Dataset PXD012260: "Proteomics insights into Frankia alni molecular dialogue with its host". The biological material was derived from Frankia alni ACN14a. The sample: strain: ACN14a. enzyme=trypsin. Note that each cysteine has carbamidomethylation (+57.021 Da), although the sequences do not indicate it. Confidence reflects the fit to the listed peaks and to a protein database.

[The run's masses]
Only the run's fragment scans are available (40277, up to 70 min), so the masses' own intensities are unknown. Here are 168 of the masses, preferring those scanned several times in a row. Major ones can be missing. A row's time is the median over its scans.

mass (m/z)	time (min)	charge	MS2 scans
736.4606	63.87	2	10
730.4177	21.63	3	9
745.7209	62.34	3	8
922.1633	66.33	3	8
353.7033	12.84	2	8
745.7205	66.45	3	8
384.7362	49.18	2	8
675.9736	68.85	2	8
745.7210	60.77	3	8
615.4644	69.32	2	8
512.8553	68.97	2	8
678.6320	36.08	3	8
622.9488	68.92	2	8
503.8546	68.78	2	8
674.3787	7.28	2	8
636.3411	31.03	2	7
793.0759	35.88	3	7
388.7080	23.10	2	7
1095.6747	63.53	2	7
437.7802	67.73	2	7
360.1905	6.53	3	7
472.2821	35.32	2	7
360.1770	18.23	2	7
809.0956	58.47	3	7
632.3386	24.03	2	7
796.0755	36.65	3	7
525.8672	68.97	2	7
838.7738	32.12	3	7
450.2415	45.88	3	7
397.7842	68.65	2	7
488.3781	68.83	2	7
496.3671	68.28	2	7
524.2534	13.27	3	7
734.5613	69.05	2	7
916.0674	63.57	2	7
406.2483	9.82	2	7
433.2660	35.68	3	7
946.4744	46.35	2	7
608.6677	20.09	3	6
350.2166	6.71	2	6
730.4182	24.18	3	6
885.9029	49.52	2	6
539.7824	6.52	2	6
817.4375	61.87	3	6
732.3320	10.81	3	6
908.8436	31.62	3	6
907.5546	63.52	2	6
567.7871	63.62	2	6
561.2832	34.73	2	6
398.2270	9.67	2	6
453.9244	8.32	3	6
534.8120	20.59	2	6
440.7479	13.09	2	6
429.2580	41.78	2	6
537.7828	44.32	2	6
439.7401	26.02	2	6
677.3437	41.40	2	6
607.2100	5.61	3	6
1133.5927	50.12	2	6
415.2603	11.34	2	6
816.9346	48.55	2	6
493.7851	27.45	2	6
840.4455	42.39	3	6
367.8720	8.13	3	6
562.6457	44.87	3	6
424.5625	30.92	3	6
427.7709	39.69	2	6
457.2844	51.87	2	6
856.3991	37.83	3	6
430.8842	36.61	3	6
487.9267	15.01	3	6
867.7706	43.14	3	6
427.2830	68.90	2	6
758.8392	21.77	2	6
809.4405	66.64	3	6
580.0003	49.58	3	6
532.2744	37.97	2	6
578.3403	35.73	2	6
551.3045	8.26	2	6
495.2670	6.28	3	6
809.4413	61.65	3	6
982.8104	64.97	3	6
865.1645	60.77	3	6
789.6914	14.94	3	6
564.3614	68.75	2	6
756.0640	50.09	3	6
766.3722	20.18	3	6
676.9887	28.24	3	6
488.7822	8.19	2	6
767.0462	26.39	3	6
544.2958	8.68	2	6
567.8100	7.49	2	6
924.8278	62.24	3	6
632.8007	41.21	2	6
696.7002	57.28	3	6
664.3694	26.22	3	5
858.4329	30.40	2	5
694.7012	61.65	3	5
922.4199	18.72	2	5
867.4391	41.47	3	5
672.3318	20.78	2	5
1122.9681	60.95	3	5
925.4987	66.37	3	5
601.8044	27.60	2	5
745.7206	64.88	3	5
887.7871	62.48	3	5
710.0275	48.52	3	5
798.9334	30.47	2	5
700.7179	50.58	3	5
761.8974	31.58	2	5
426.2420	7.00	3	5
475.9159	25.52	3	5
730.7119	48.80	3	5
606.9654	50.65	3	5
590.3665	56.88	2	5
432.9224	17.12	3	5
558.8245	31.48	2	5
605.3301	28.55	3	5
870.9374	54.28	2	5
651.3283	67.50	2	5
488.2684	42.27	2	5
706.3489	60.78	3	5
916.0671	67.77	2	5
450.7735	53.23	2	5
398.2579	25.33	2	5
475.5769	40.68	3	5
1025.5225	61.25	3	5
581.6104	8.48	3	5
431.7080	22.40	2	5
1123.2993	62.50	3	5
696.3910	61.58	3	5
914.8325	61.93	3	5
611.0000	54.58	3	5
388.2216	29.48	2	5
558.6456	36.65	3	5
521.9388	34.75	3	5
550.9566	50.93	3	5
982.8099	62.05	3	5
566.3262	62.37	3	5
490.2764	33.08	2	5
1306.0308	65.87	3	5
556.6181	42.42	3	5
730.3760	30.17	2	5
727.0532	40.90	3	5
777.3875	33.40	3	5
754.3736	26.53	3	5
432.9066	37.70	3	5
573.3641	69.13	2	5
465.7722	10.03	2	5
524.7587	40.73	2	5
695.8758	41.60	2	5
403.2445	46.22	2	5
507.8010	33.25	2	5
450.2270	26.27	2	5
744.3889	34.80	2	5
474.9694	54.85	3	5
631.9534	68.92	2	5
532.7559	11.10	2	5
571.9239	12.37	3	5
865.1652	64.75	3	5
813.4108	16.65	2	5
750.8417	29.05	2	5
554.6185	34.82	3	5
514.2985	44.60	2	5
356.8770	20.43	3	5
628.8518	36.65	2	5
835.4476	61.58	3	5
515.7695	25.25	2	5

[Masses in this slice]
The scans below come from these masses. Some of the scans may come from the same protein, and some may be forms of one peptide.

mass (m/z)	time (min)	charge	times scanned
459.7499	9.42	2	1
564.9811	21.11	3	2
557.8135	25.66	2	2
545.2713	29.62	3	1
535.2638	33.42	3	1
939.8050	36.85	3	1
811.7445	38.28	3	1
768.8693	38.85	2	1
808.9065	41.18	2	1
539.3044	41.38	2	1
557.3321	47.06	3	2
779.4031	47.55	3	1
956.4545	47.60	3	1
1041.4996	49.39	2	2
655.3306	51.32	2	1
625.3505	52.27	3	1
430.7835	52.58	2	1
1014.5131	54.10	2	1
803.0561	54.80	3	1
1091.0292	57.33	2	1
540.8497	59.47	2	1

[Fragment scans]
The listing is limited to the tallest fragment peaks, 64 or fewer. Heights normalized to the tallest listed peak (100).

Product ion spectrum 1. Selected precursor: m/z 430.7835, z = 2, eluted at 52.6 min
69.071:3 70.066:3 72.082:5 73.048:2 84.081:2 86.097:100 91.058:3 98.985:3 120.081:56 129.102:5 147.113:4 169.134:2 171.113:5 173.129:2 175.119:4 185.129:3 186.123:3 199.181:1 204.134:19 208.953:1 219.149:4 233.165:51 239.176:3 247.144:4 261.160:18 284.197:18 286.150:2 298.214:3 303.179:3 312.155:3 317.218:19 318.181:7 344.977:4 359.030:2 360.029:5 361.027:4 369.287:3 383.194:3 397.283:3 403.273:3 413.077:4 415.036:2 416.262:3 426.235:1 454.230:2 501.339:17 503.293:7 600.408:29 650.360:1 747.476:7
Peptide call: IFVALLGK [99%]
Ion assignments: 72.082 immonium V, 84.081 immonium K-NH3, 86.097 immonium L/I, 120.081 immonium F, 129.102 y1-H2O, 147.113 y1, 171.113 int(VA), 185.129 int(AL), 186.123 y2-H2O, 204.134 y2, 219.149 int(FV-CO), 233.165 a2, 247.144 int(FV), 261.160 b2, 284.197 int(VAL), 298.214 int(ALL), 317.218 y3, 318.181 int(FVA), 397.283 int(VALL), 501.339 y5, 600.408 y6, 747.476 y7
Likely co-fragmented peptide: APVDAIAFSLQR, charge 3, m/z 429.91; its peaks: 175.119 y1, 303.179 y2, 383.194 b4, 416.262 y3, 454.230 b5, 503.293 y4, 650.360 y5

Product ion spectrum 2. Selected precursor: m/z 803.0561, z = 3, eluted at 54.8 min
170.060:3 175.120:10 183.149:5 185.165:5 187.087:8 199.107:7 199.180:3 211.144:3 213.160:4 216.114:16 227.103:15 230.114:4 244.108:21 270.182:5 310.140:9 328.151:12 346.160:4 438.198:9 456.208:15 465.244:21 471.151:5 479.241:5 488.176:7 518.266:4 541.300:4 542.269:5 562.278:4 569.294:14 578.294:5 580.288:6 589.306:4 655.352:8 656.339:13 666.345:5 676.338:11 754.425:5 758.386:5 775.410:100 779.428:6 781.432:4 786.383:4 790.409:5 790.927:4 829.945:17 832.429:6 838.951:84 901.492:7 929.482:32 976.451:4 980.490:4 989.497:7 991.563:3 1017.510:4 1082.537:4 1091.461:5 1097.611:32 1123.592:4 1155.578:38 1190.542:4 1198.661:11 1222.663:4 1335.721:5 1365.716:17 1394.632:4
Peptide call: GWWGEDPPFHTPVFVLTHER [98%]
Ion assignments: 175.120 y1, 216.114 a2, 244.108 b2, 310.140 int(DPP), 479.241 int(PPFH), 488.176 int(WGED), 542.269 y4, 580.288 int(PPFHT), 655.352 y5, 754.425 y6, 829.945 y14-H2O 2+, 838.951 y14 2+, 901.492 y7, 980.490 y17-H2O 2+, 989.497 y17 2+, 1082.537 y18 2+, 1097.611 y9, 1198.661 y10, 1335.721 y11
Likely co-fragmented peptide: LVGFVDWDTAGPSSR, charge 2, m/z 803.90; its peaks: 213.160 b2, 270.182 b3, 976.451 y9, 1190.542 y11, 1394.632 y13

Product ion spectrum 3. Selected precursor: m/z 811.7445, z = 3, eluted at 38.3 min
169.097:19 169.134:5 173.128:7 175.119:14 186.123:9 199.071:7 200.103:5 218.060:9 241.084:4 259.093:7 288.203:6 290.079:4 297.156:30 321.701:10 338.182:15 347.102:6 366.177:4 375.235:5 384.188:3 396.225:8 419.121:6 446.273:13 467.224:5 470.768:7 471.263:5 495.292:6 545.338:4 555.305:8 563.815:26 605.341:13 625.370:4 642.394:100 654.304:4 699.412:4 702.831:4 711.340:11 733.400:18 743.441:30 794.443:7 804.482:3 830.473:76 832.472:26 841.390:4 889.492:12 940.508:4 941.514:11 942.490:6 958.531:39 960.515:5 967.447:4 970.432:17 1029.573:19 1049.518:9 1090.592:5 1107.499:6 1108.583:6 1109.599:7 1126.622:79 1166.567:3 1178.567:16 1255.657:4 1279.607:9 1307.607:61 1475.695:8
Peptide call: TVHPGIQVGCEEPAQSTPVASLR [99%]
Ion assignments: 169.097 int(PA), 173.128 a2, 175.119 y1, 200.103 int(AQ), 218.060 int(GC), 241.084 int(EE-H2O), 259.093 int(EE), 288.203 y2, 290.079 int(CE), 297.156 int(PAQ), 321.701 y6 2+, 338.182 b3, 347.102 int(GCE), 375.235 y3, 384.188 int(PAQS), 396.225 int(PGIQ), 419.121 int(CEE), 446.273 y4, 470.768 y9-H2O 2+, 495.292 int(PGIQV), 545.338 y5, 555.305 y11-NH3 2+, 563.815 y11 2+, 605.341 b6, 625.370 y6-NH3, 642.394 y6, 654.304 b12 2+, 702.831 b13 2+, 733.400 b7, 743.441 y7, 830.473 y8, 832.472 b8, 889.492 b9, 941.514 y9-NH3, 958.531 y9, 1029.573 y10, 1049.518 b10, 1109.599 y11-NH3, 1126.622 y11, 1178.567 b11, 1255.657 y12, 1279.607 a12, 1307.607 b12, 1475.695 b14

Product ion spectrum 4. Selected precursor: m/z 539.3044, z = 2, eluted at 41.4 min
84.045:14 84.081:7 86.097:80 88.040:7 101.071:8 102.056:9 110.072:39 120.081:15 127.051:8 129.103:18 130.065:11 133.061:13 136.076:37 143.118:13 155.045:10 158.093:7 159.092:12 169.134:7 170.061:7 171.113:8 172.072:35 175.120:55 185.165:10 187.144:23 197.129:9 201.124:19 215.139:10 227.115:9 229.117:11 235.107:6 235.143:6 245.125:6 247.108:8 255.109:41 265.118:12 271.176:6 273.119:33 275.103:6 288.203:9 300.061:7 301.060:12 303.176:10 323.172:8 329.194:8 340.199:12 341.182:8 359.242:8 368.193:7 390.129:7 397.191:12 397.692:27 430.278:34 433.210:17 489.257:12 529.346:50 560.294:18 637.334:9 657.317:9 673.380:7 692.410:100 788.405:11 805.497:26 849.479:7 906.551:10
Peptide call: GNTLYVAALR [99%]
Ion assignments: 86.097 immonium L/I, 136.076 immonium Y, 143.118 int(VA-CO), 155.045 b2-NH3, 158.093 y1-NH3, 171.113 int(VA), 172.072 b2, 175.120 y1, 187.144 int(TL-CO), 197.129 int(TL-H2O), 215.139 int(TL), 245.125 a3, 255.109 b3-H2O, 271.176 y2-NH3, 273.119 b3, 288.203 y2, 359.242 y3, 368.193 b4-H2O, 430.278 y4, 529.346 y5, 692.410 y6, 805.497 y7, 906.551 y8

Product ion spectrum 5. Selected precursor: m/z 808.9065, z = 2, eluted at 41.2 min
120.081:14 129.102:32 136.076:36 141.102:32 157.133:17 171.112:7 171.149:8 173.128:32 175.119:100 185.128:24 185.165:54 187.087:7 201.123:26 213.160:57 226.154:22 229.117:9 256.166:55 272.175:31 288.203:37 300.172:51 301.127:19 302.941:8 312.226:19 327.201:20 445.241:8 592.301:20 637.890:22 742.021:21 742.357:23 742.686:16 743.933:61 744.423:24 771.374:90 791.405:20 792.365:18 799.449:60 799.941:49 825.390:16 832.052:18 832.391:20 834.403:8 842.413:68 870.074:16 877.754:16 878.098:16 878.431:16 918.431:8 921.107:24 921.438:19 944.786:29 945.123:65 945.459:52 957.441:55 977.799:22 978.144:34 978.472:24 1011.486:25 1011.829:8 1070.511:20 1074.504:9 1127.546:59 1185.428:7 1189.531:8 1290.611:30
Peptide call: ALAAYGLDAPAAGAGGDR [99%]
Ion assignments: 136.076 immonium Y, 157.133 a2, 175.119 y1, 185.128 b2, 256.166 b3, 327.201 b4, 771.374 y9, 825.390 y10-NH3, 842.413 y10, 957.441 y11, 1127.546 y13, 1290.611 y14

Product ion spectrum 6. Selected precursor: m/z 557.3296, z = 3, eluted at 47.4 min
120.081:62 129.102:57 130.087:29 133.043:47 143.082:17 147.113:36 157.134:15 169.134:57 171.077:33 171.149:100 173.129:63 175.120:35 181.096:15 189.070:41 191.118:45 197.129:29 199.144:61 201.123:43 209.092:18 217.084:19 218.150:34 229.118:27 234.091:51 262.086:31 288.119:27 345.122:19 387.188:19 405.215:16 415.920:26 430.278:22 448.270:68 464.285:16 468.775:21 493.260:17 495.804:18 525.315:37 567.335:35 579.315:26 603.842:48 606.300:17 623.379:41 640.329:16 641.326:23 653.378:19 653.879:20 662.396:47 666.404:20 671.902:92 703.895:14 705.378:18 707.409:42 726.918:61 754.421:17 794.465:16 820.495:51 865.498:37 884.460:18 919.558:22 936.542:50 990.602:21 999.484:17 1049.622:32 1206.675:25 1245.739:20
Peptide call: VVEPPVLAAQVHALAR [99%]
Ion assignments: 171.149 a2, 175.120 y1, 199.144 b2, 430.278 y4, 448.270 y13 3+, 468.775 y9 2+, 525.315 y10 2+, 567.335 y5, 623.379 y12 2+, 666.404 y6, 671.902 y13 2+, 794.465 y7, 865.498 y8, 936.542 y9, 1049.622 y10, 1245.739 y12
Likely co-fragmented peptide: CTTVSEAVIKDFVAK, charge 3, m/z 556.63; its peaks: 147.113 y1, 218.150 y2, 262.086 b2, 464.285 y4, 579.315 y5, 707.409 y6, 820.495 y7, 919.558 y8, 990.602 y9, 1206.675 y11

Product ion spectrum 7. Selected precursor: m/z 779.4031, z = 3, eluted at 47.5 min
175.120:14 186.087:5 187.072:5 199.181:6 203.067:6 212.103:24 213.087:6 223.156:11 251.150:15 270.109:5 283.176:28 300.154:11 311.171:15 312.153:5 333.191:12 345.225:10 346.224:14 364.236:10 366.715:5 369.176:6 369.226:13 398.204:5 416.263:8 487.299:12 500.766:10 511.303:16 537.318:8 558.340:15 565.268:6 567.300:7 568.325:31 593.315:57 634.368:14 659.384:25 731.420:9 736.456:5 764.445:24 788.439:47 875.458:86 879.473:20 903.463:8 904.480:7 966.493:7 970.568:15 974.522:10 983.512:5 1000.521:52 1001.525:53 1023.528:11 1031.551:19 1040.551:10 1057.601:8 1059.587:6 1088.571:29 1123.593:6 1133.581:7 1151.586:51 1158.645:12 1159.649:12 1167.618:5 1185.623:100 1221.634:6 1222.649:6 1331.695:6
Peptide call: HILFGPVDSGQPGGVSETAAAGLR [99%]
Ion assignments: 175.120 y1, 186.087 int(GQ), 203.067 int(DS), 212.103 int(PGG), 223.156 a2, 251.150 b2, 311.171 int(PGGV), 312.153 int(PVD), 333.191 b6 2+, 345.225 y3, 346.224 b3-H2O, 364.236 b3, 369.176 int(GPVD), 398.204 int(PGGVS), 416.263 y4, 487.299 y5, 511.303 b4, 558.340 y6, 568.325 b5, 593.315 y13 2+, 659.384 y7, 736.456 a7, 764.445 b7, 875.458 y9, 879.473 b8, 974.522 y10, 1023.528 b10, 1031.551 y11, 1088.571 y12, 1123.593 a11, 1133.581 b11-H2O, 1151.586 b11, 1167.618 y13-H2O, 1185.623 y13
Likely co-fragmented peptide: GEIVTSPQTIATAIR, charge 2, m/z 778.94; its peaks: 187.072 b2, 300.154 b3, 970.568 y9, 1057.601 y10, 1158.645 y11

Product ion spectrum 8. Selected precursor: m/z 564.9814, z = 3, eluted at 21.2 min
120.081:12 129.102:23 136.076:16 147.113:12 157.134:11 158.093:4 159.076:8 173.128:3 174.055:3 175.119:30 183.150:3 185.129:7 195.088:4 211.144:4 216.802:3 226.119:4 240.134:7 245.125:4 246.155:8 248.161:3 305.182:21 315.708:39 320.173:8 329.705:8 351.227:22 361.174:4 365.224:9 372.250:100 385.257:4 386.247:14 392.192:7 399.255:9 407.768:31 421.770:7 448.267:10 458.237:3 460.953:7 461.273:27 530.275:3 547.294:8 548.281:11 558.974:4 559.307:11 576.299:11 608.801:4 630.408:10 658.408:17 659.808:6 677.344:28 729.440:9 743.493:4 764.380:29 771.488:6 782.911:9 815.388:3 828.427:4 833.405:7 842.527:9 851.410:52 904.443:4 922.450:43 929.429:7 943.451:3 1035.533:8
Peptide call: YRKPLLASSTDGVGTK [99%]
Ion assignments: 129.102 y1-H2O, 136.076 immonium Y, 147.113 y1, 157.134 int(LA-CO), 159.076 int(AS), 183.150 int(PL-CO), 185.129 int(LA), 211.144 int(PL), 248.161 y2, 305.182 y3, 320.173 b2, 329.705 b5 2+, 386.247 b6 2+, 421.770 b7 2+, 448.267 b3, 461.273 y5, 558.974 p-H2O 3+, 559.307 p-NH3 3+, 576.299 y6, 630.408 a5, 658.408 b5, 677.344 y7, 743.493 a6, 764.380 y8, 771.488 b6, 833.405 y9-H2O, 842.527 b7, 851.410 y9, 904.443 y10-H2O, 922.450 y10, 1035.533 y11

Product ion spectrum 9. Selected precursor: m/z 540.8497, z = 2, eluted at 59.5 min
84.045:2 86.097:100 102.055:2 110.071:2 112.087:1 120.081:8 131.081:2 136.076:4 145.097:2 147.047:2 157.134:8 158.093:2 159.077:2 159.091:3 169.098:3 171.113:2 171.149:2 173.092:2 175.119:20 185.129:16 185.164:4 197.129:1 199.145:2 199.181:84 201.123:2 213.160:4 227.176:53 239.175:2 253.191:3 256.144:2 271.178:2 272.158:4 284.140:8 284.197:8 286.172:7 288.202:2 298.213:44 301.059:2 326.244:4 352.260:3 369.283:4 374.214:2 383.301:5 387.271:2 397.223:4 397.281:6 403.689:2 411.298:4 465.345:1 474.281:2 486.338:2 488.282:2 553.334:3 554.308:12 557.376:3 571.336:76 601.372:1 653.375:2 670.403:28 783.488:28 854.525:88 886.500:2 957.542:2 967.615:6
Peptide call: LLALVPWLR [99%]
Ion assignments: 86.097 immonium L/I, 112.087 immonium R-NH3, 157.134 int(LA-CO), 158.093 y1-NH3, 159.091 immonium W, 175.119 y1, 185.129 int(LA), 185.164 int(LV-CO), 197.129 int(VP), 199.181 a2, 213.160 int(LV), 227.176 b2, 256.144 int(PW-CO), 271.178 y2-NH3, 284.140 int(PW), 284.197 int(ALV), 286.172 y4 2+, 288.202 y2, 298.213 b3, 383.301 a4, 397.223 int(PWL), 397.281 int(LALV), 411.298 b4, 474.281 y3, 554.308 y4-NH3, 571.336 y4, 653.375 y5-NH3, 670.403 y5, 783.488 y6, 854.525 y7, 967.615 y8
Likely co-fragmented peptide: SALLPAIADVDAVIVR, charge 3, m/z 541.65; its peaks: 159.077 b2, 387.271 y3, 486.338 y4, 553.334 b6, 557.376 y5, 886.500 y8, 957.542 y9

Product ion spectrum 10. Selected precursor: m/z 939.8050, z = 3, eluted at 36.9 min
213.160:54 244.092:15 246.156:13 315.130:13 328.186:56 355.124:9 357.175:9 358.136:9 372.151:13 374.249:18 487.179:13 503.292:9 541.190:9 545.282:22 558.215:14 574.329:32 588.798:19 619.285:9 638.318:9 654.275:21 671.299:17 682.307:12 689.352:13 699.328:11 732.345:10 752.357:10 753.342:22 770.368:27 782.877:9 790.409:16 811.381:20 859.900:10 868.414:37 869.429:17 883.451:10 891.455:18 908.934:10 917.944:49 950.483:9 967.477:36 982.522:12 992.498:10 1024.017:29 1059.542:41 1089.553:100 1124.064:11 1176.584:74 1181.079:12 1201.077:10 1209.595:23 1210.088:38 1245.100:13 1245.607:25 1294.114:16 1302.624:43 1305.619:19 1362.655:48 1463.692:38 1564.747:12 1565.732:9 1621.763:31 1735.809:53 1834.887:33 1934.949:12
Peptide call: unassigned
Seems to contain ions of: LVDAGNEALVVNGTTGESPTTTDAEKAR, charge 3, m/z 939.47; its peaks: 213.160 b2, 246.156 y2, 328.186 b3, 374.249 y3, 503.292 y4, 574.329 y5, 699.328 b7, 770.368 b8, 790.409 y7, 883.451 b9, 891.455 y8, 982.522 b10, 992.498 y9, 1089.553 y10, 1176.584 y11, 1362.655 y13, 1463.692 y14, 1564.747 y15, 1621.763 y16, 1735.809 y17, 1834.887 y18

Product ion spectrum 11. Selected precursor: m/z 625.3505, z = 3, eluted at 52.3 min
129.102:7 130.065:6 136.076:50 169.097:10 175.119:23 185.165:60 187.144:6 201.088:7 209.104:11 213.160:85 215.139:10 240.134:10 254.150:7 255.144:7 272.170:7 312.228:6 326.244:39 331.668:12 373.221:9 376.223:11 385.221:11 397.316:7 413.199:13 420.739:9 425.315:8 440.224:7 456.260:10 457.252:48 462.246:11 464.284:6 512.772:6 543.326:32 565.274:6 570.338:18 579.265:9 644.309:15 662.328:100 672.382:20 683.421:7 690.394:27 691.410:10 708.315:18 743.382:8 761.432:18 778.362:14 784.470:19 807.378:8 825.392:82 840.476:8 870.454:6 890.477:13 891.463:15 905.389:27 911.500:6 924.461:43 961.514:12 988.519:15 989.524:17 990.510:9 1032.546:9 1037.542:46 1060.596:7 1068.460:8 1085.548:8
Peptide call: AHPGVPLPAAAEAFGITPR picked at isotope +2 [90%]
Ion assignments: 175.119 y1, 209.104 b2, 240.134 int(PAA), 254.150 int(PGV), 255.144 y2-NH3, 272.170 y2, 373.221 y3, 385.221 b8 2+, 420.739 b9 2+, 456.260 b10 2+, 462.246 b5, 464.284 int(PGVPL), 543.326 y5, 672.382 b7, 690.394 y6, 761.432 y7, 840.476 b9, 890.477 y8, 911.500 b10, 961.514 y9, 1032.546 y10

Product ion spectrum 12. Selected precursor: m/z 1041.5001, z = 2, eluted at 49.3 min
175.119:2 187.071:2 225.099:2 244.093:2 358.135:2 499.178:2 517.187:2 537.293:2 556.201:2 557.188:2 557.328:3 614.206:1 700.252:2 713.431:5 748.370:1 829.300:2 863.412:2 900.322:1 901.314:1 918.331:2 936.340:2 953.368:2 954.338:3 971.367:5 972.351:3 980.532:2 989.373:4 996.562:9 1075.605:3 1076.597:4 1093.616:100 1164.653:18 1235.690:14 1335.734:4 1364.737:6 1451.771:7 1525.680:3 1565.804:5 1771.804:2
Peptide call: GSEGGENSEAAPPWRPVGATL [90%]
Ion assignments: 187.071 int(EG), 244.093 int(EN), 358.135 int(GGEN), 499.178 b6-H2O, 517.187 b6, 537.293 int(PPWR), 557.328 y6, 614.206 b7-NH3, 700.252 b8-H2O, 713.431 y7, 829.300 b9-H2O, 900.322 b10-H2O, 901.314 b10-NH3, 918.331 b10, 971.367 b11-H2O, 972.351 b11-NH3, 989.373 b11, 996.562 y9, 1075.605 y10-H2O, 1076.597 y10-NH3, 1093.616 y10, 1164.653 y11, 1235.690 y12, 1364.737 y13, 1451.771 y14, 1525.680 b15, 1565.804 y15

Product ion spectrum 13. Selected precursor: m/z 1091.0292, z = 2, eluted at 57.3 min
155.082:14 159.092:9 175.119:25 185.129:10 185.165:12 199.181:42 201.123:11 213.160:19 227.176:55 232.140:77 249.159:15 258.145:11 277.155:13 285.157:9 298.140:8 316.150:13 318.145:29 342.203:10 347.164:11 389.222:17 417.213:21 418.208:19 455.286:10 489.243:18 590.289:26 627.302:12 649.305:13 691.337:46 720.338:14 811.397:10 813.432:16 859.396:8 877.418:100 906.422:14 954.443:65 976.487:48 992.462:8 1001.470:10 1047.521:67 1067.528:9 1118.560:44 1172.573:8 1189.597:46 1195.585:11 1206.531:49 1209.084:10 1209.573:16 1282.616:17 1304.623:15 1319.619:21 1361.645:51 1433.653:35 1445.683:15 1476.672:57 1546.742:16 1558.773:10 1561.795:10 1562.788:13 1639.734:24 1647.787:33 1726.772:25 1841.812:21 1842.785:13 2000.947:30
Peptide call: LLLDSYDGDAAAVWTTAADGR [99%]
Ion assignments: 159.092 immonium W, 175.119 y1, 199.181 a2, 227.176 b2, 232.140 y2, 298.140 int(LDS-H2O), 316.150 int(LDS), 342.203 int(LLD), 347.164 y3, 418.208 y4, 455.286 b4, 489.243 y5, 590.289 y6, 691.337 y7, 976.487 y9, 992.462 b9, 1047.521 y10, 1118.560 y11, 1172.573 y12-NH3, 1189.597 y12, 1361.645 y14, 1476.672 y15, 1639.734 y16, 1726.772 y17

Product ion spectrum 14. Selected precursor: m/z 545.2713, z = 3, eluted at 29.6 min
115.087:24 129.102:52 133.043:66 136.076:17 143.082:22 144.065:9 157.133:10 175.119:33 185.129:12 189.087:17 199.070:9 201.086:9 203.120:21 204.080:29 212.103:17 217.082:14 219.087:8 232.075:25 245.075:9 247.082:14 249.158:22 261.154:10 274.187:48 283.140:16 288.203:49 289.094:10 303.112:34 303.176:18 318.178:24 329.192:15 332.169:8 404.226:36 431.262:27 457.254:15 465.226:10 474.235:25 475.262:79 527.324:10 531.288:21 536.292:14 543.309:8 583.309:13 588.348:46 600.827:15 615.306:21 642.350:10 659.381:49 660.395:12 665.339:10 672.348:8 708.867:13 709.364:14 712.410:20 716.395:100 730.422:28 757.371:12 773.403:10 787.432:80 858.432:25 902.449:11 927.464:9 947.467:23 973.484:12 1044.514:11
Peptide call: DTSEGIYRPGPADVR picked at isotope +1 [80%]; or other [20%]
Ion assignments: 136.076 immonium Y, 175.119 y1, 189.087 a2, 199.070 b2-H2O, 217.082 b2, 274.187 y2, 600.827 y11 2+, 708.867 y13 2+, 709.364 y13 2+ isotope

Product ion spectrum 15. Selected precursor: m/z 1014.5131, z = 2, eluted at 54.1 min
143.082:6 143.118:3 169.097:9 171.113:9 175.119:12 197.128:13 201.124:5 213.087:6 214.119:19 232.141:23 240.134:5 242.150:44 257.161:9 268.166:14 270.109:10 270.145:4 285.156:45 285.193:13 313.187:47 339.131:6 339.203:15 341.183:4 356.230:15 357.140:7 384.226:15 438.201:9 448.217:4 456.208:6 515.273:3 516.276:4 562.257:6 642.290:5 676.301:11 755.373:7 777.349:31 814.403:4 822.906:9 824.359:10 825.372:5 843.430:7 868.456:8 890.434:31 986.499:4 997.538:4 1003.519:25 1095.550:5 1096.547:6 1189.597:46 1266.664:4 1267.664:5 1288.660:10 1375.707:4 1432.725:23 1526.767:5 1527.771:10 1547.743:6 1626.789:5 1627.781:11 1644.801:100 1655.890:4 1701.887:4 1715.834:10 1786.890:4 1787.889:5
Peptide call: AAVAAPDGSVWLLTNNTDGR [99%]
Ion assignments: 143.082 b2, 143.118 int(AV-CO), 169.097 int(AP), 171.113 int(AV), 175.119 y1, 213.087 int(PD), 232.141 y2, 240.134 int(AAP), 242.150 b3, 270.109 int(PDG), 285.193 a4, 313.187 b4, 339.203 int(VAAP), 356.230 a5, 357.140 int(PDGS), 384.226 b5, 448.217 y4, 456.208 int(PDGSV), 562.257 y5, 642.290 int(PDGSVW), 676.301 y6, 777.349 y7, 822.906 y15 2+, 890.434 y8, 986.499 y9-NH3, 1003.519 y9, 1189.597 y10, 1288.660 y11, 1375.707 y12, 1432.725 y13, 1547.743 y14, 1626.789 y15-H2O, 1627.781 y15-NH3, 1644.801 y15, 1715.834 y16

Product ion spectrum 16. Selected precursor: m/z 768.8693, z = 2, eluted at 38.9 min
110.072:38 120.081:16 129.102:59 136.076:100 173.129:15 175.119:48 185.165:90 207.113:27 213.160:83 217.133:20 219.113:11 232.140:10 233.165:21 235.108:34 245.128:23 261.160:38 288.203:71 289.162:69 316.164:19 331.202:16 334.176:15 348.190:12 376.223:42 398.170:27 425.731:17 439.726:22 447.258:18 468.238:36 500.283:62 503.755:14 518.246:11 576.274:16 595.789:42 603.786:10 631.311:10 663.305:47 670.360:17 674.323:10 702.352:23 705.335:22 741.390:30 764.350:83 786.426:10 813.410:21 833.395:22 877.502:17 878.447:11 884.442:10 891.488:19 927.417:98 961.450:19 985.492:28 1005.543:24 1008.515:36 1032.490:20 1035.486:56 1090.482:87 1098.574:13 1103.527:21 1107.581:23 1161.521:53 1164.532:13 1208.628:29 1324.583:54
Peptide call: LVYAYYTSATDNR [99%]
Ion assignments: 136.076 immonium Y, 175.119 y1, 185.165 a2, 207.113 int(YA-CO), 213.160 b2, 235.108 int(YA), 289.162 y2, 334.176 int(VYA), 376.223 b3, 398.170 int(YAY), 447.258 b4, 576.274 y5, 663.305 y6, 764.350 y7, 927.417 y8, 1090.482 y9, 1161.521 y10, 1324.583 y11

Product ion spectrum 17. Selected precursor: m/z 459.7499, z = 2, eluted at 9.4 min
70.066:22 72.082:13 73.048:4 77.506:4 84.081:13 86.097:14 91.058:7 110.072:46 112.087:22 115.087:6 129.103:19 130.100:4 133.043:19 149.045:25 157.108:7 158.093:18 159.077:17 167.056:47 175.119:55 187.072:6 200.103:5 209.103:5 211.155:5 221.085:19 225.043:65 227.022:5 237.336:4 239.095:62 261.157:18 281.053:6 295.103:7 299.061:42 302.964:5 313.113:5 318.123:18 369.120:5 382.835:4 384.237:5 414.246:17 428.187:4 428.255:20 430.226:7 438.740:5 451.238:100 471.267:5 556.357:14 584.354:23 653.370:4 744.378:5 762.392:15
Peptide call: RVQSLCR [99%]
Ion assignments: 72.082 immonium V, 86.097 immonium L/I, 112.087 immonium R-NH3, 133.043 immonium C(cam), 157.108 y1-H2O, 158.093 y1-NH3, 175.119 y1, 318.123 y2-NH3, 384.237 b3, 430.226 y3-H2O, 451.238 p-NH3 2+, 471.267 b4, 556.357 a5, 584.354 b5, 744.378 b6, 762.392 y6

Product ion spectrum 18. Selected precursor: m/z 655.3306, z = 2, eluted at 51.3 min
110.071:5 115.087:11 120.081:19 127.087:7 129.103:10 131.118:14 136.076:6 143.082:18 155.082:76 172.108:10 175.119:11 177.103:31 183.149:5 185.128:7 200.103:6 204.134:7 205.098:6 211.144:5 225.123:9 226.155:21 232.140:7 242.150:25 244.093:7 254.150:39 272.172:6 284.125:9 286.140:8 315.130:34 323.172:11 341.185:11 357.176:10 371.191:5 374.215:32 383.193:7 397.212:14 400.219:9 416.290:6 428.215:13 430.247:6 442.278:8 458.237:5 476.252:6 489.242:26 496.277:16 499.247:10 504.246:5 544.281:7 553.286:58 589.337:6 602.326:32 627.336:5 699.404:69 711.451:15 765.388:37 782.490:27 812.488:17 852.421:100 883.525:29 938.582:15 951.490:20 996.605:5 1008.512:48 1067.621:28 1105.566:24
Peptide call: GFPGVSYLDAAGR [99%]
Ion assignments: 120.081 immonium F, 127.087 int(PG-CO), 136.076 immonium Y, 155.082 int(PG), 175.119 y1, 177.103 a2, 205.098 b2, 232.140 y2, 254.150 int(PGV), 341.185 int(PGVS), 371.191 int(LDAA), 374.215 y4, 430.247 a5, 458.237 b5, 476.252 y9 2+, 489.242 y5, 504.246 int(PGVSY), 544.281 y11-H2O 2+, 553.286 y11 2+, 602.326 y6, 765.388 y7, 852.421 y8, 951.490 y9, 1008.512 y10, 1105.566 y11
Likely co-fragmented peptide: AAGDIAIPADLVGK, charge 2, m/z 655.87; its peaks: 143.082 b2, 200.103 b3, 204.134 y2, 315.130 b4, 428.215 b5, 499.247 b6, 699.404 y7, 812.488 y8, 883.525 y9, 996.605 y10

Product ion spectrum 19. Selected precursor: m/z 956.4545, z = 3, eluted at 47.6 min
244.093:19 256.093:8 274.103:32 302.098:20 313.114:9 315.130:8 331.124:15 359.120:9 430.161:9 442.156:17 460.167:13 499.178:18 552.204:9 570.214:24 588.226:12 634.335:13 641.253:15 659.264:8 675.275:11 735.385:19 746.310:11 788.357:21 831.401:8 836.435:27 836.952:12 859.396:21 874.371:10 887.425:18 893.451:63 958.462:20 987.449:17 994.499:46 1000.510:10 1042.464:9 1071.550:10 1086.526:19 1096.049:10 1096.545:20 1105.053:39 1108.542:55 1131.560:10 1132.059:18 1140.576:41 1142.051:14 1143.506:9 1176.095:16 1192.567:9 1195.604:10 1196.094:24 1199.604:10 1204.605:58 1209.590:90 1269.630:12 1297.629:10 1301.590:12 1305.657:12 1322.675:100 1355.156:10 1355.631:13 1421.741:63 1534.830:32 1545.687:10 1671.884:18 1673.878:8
Peptide call: SADGEGAAGSTYEHLVLTNTGTTSCVLR [99%]
Ion assignments: 244.093 int(ADG), 256.093 b3-H2O, 274.103 b3, 302.098 int(DGE), 313.114 b4-H2O, 315.130 int(GEGA), 331.124 b4, 359.120 int(DGEG), 442.156 b5-H2O, 460.167 b5, 499.178 b6-H2O, 570.214 b7-H2O, 588.226 b7, 634.335 y5, 641.253 b8-H2O, 659.264 b8, 735.385 y6, 836.435 y7, 893.451 y8, 994.499 y9, 1096.049 y20-H2O 2+, 1096.545 y20-NH3 2+, 1105.053 y20 2+, 1108.542 y10, 1131.560 y21-H2O 2+, 1132.059 y21-NH3 2+, 1140.576 y21 2+, 1176.095 y22 2+, 1192.567 y11-NH3, 1195.604 y23-H2O 2+, 1196.094 y23-NH3 2+, 1204.605 y23 2+, 1209.590 y11, 1297.629 y25 2+, 1305.657 y12-NH3, 1322.675 y12, 1355.156 y26 2+, 1421.741 y13, 1534.830 y14, 1545.687 b16, 1671.884 y15

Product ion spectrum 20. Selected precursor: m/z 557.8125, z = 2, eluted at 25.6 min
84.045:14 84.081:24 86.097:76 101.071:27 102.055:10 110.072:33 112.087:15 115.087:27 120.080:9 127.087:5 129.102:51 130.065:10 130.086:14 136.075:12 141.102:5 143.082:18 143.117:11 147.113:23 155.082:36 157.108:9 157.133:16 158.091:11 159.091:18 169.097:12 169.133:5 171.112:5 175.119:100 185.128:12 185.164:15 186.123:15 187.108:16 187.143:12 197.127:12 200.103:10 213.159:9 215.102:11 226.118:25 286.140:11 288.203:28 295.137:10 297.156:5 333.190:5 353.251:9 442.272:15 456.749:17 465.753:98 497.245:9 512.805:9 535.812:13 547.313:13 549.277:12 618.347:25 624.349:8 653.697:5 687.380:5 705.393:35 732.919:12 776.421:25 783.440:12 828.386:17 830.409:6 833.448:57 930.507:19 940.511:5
Peptide call: LAPGASASATLR [99%]
Ion assignments: 86.097 immonium L/I, 112.087 immonium R-NH3, 127.087 int(PG-CO), 141.102 int(AP-CO), 155.082 int(PG), 157.108 y1-H2O, 157.133 a2, 158.091 y1-NH3, 169.097 int(AP), 175.119 y1, 185.128 b2, 226.118 int(APG), 288.203 y2, 297.156 int(APGA), 442.272 y4-H2O, 456.749 y10-H2O 2+, 465.753 y10 2+, 547.313 y5, 618.347 y6, 687.380 y7-H2O, 705.393 y7, 776.421 y8, 833.448 y9, 930.507 y10, 940.511 b11

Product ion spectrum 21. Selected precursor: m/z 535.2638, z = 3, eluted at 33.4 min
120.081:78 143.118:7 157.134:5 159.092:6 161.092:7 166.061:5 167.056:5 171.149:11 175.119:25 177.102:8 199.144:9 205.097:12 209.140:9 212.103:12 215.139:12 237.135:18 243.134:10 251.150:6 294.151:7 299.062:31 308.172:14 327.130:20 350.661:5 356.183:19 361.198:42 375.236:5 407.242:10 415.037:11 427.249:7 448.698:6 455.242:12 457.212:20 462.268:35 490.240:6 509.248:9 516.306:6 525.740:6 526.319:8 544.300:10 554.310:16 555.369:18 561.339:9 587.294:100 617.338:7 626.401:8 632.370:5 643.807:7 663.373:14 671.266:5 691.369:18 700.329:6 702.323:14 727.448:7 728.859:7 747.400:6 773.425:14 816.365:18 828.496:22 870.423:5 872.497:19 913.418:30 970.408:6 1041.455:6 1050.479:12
Peptide call: FGLHVHPNDPEWR [99%]
Ion assignments: 120.081 immonium F, 159.092 immonium W, 175.119 y1, 177.102 a2, 205.097 b2, 209.140 int(HV-CO), 212.103 int(PN), 237.135 int(HV), 251.150 int(LH), 294.151 y4 2+, 308.172 int(GLH), 327.130 int(PND), 361.198 y2, 407.242 int(GLHV), 427.249 a4, 448.698 y7-NH3 2+, 455.242 b4, 457.212 y7 2+, 490.240 y3, 509.248 b9 2+, 525.740 y8 2+, 554.310 b5, 587.294 y4, 643.807 y10 2+, 663.373 a6, 691.369 b6, 702.323 y5, 728.859 y12 2+, 816.365 y6, 913.418 y7, 1050.479 y8

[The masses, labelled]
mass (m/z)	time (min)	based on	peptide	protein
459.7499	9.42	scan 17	RVQSLCR	HhH-GPD domain-containing protein (Q0RT68)
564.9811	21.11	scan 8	YRKPLLASSTDGVGTK	purM
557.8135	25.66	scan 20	LAPGASASATLR	DUF4232 domain-containing protein (Q0RG12)
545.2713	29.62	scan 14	DTSEGIYRPGPADVR picked at isotope +1 (uncertain)	Proteasome accessory factor C (Q0RLS9), if the peptide is right
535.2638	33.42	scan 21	FGLHVHPNDPEWR	DNA binding protein (Q0RGZ6)
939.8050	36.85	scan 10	unknown	-
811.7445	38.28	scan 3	TVHPGIQVGCEEPAQSTPVASLR	DUF4232 domain-containing protein (Q0RG12)
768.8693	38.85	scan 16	LVYAYYTSATDNR	Oxidoreductase (Q0RR04)
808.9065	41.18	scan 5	ALAAYGLDAPAAGAGGDR	Proteasome accessory factor C (Q0RLS9)
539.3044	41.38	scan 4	GNTLYVAALR	Oxidoreductase (Q0RR04)
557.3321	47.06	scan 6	VVEPPVLAAQVHALAR	Proteasome accessory factor C (Q0RLS9)
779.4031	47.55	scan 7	HILFGPVDSGQPGGVSETAAAGLR	purM
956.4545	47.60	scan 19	SADGEGAAGSTYEHLVLTNTGTTSCVLR	DUF4232 domain-containing protein (Q0RG12)
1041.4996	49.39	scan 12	GSEGGENSEAAPPWRPVGATL	DNA binding protein (Q0RGZ6)
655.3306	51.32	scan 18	GFPGVSYLDAAGR	DUF4232 domain-containing protein (Q0RG12)
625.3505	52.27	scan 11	AHPGVPLPAAAEAFGITPR picked at isotope +2	Proteasome accessory factor C (Q0RLS9)
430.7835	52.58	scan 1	IFVALLGK	HhH-GPD domain-containing protein (Q0RT68)
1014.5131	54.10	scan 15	AAVAAPDGSVWLLTNNTDGR	Oxidoreductase (Q0RR04)
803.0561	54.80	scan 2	GWWGEDPPFHTPVFVLTHER	DNA binding protein (Q0RGZ6)
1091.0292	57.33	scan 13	LLLDSYDGDAAAVWTTAADGR	HhH-GPD domain-containing protein (Q0RT68)
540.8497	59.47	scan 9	LLALVPWLR	Proteasome accessory factor C (Q0RLS9)

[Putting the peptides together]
- Scans 1, 13 and 17: 3 peptides of HhH-GPD domain-containing protein (FRAAL0558, Q0RT68). These scans cover residues 92-119 and 138-145 of its 195 residues.
- Scans 2, 12 and 21: 3 peptides of DNA binding protein (FRAAL4597, Q0RGZ6). These scans cover residues 79-111 and 212-232 of its 232 residues.
- Scans 3, 18, 19 and 20: 4 peptides of DUF4232 domain-containing protein (FRAAL4936, Q0RG12). These scans cover residues 3-43 and 61-95 of its 130 residues.
- Scans 4, 15 and 16: 3 peptides of Oxidoreductase (FRAAL1359, Q0RR04). These scans cover residues 70-82, 243-252 and 283-302 of its 316 residues.
- Scans 5, 6, 9 and 11: 4 peptides of Proteasome accessory factor C (FRAAL2881, Q0RLS9). These scans cover residues 11-38, 296-311 and 313-330 of its 330 residues. Scan 14 may belong here too.
- Scans 7 and 8: 2 peptides of Phosphoribosylformylglycinamidine cyclo-ligase (purM, Q0RUD2). These scans cover residues 70-85 and 214-237 of its 408 residues.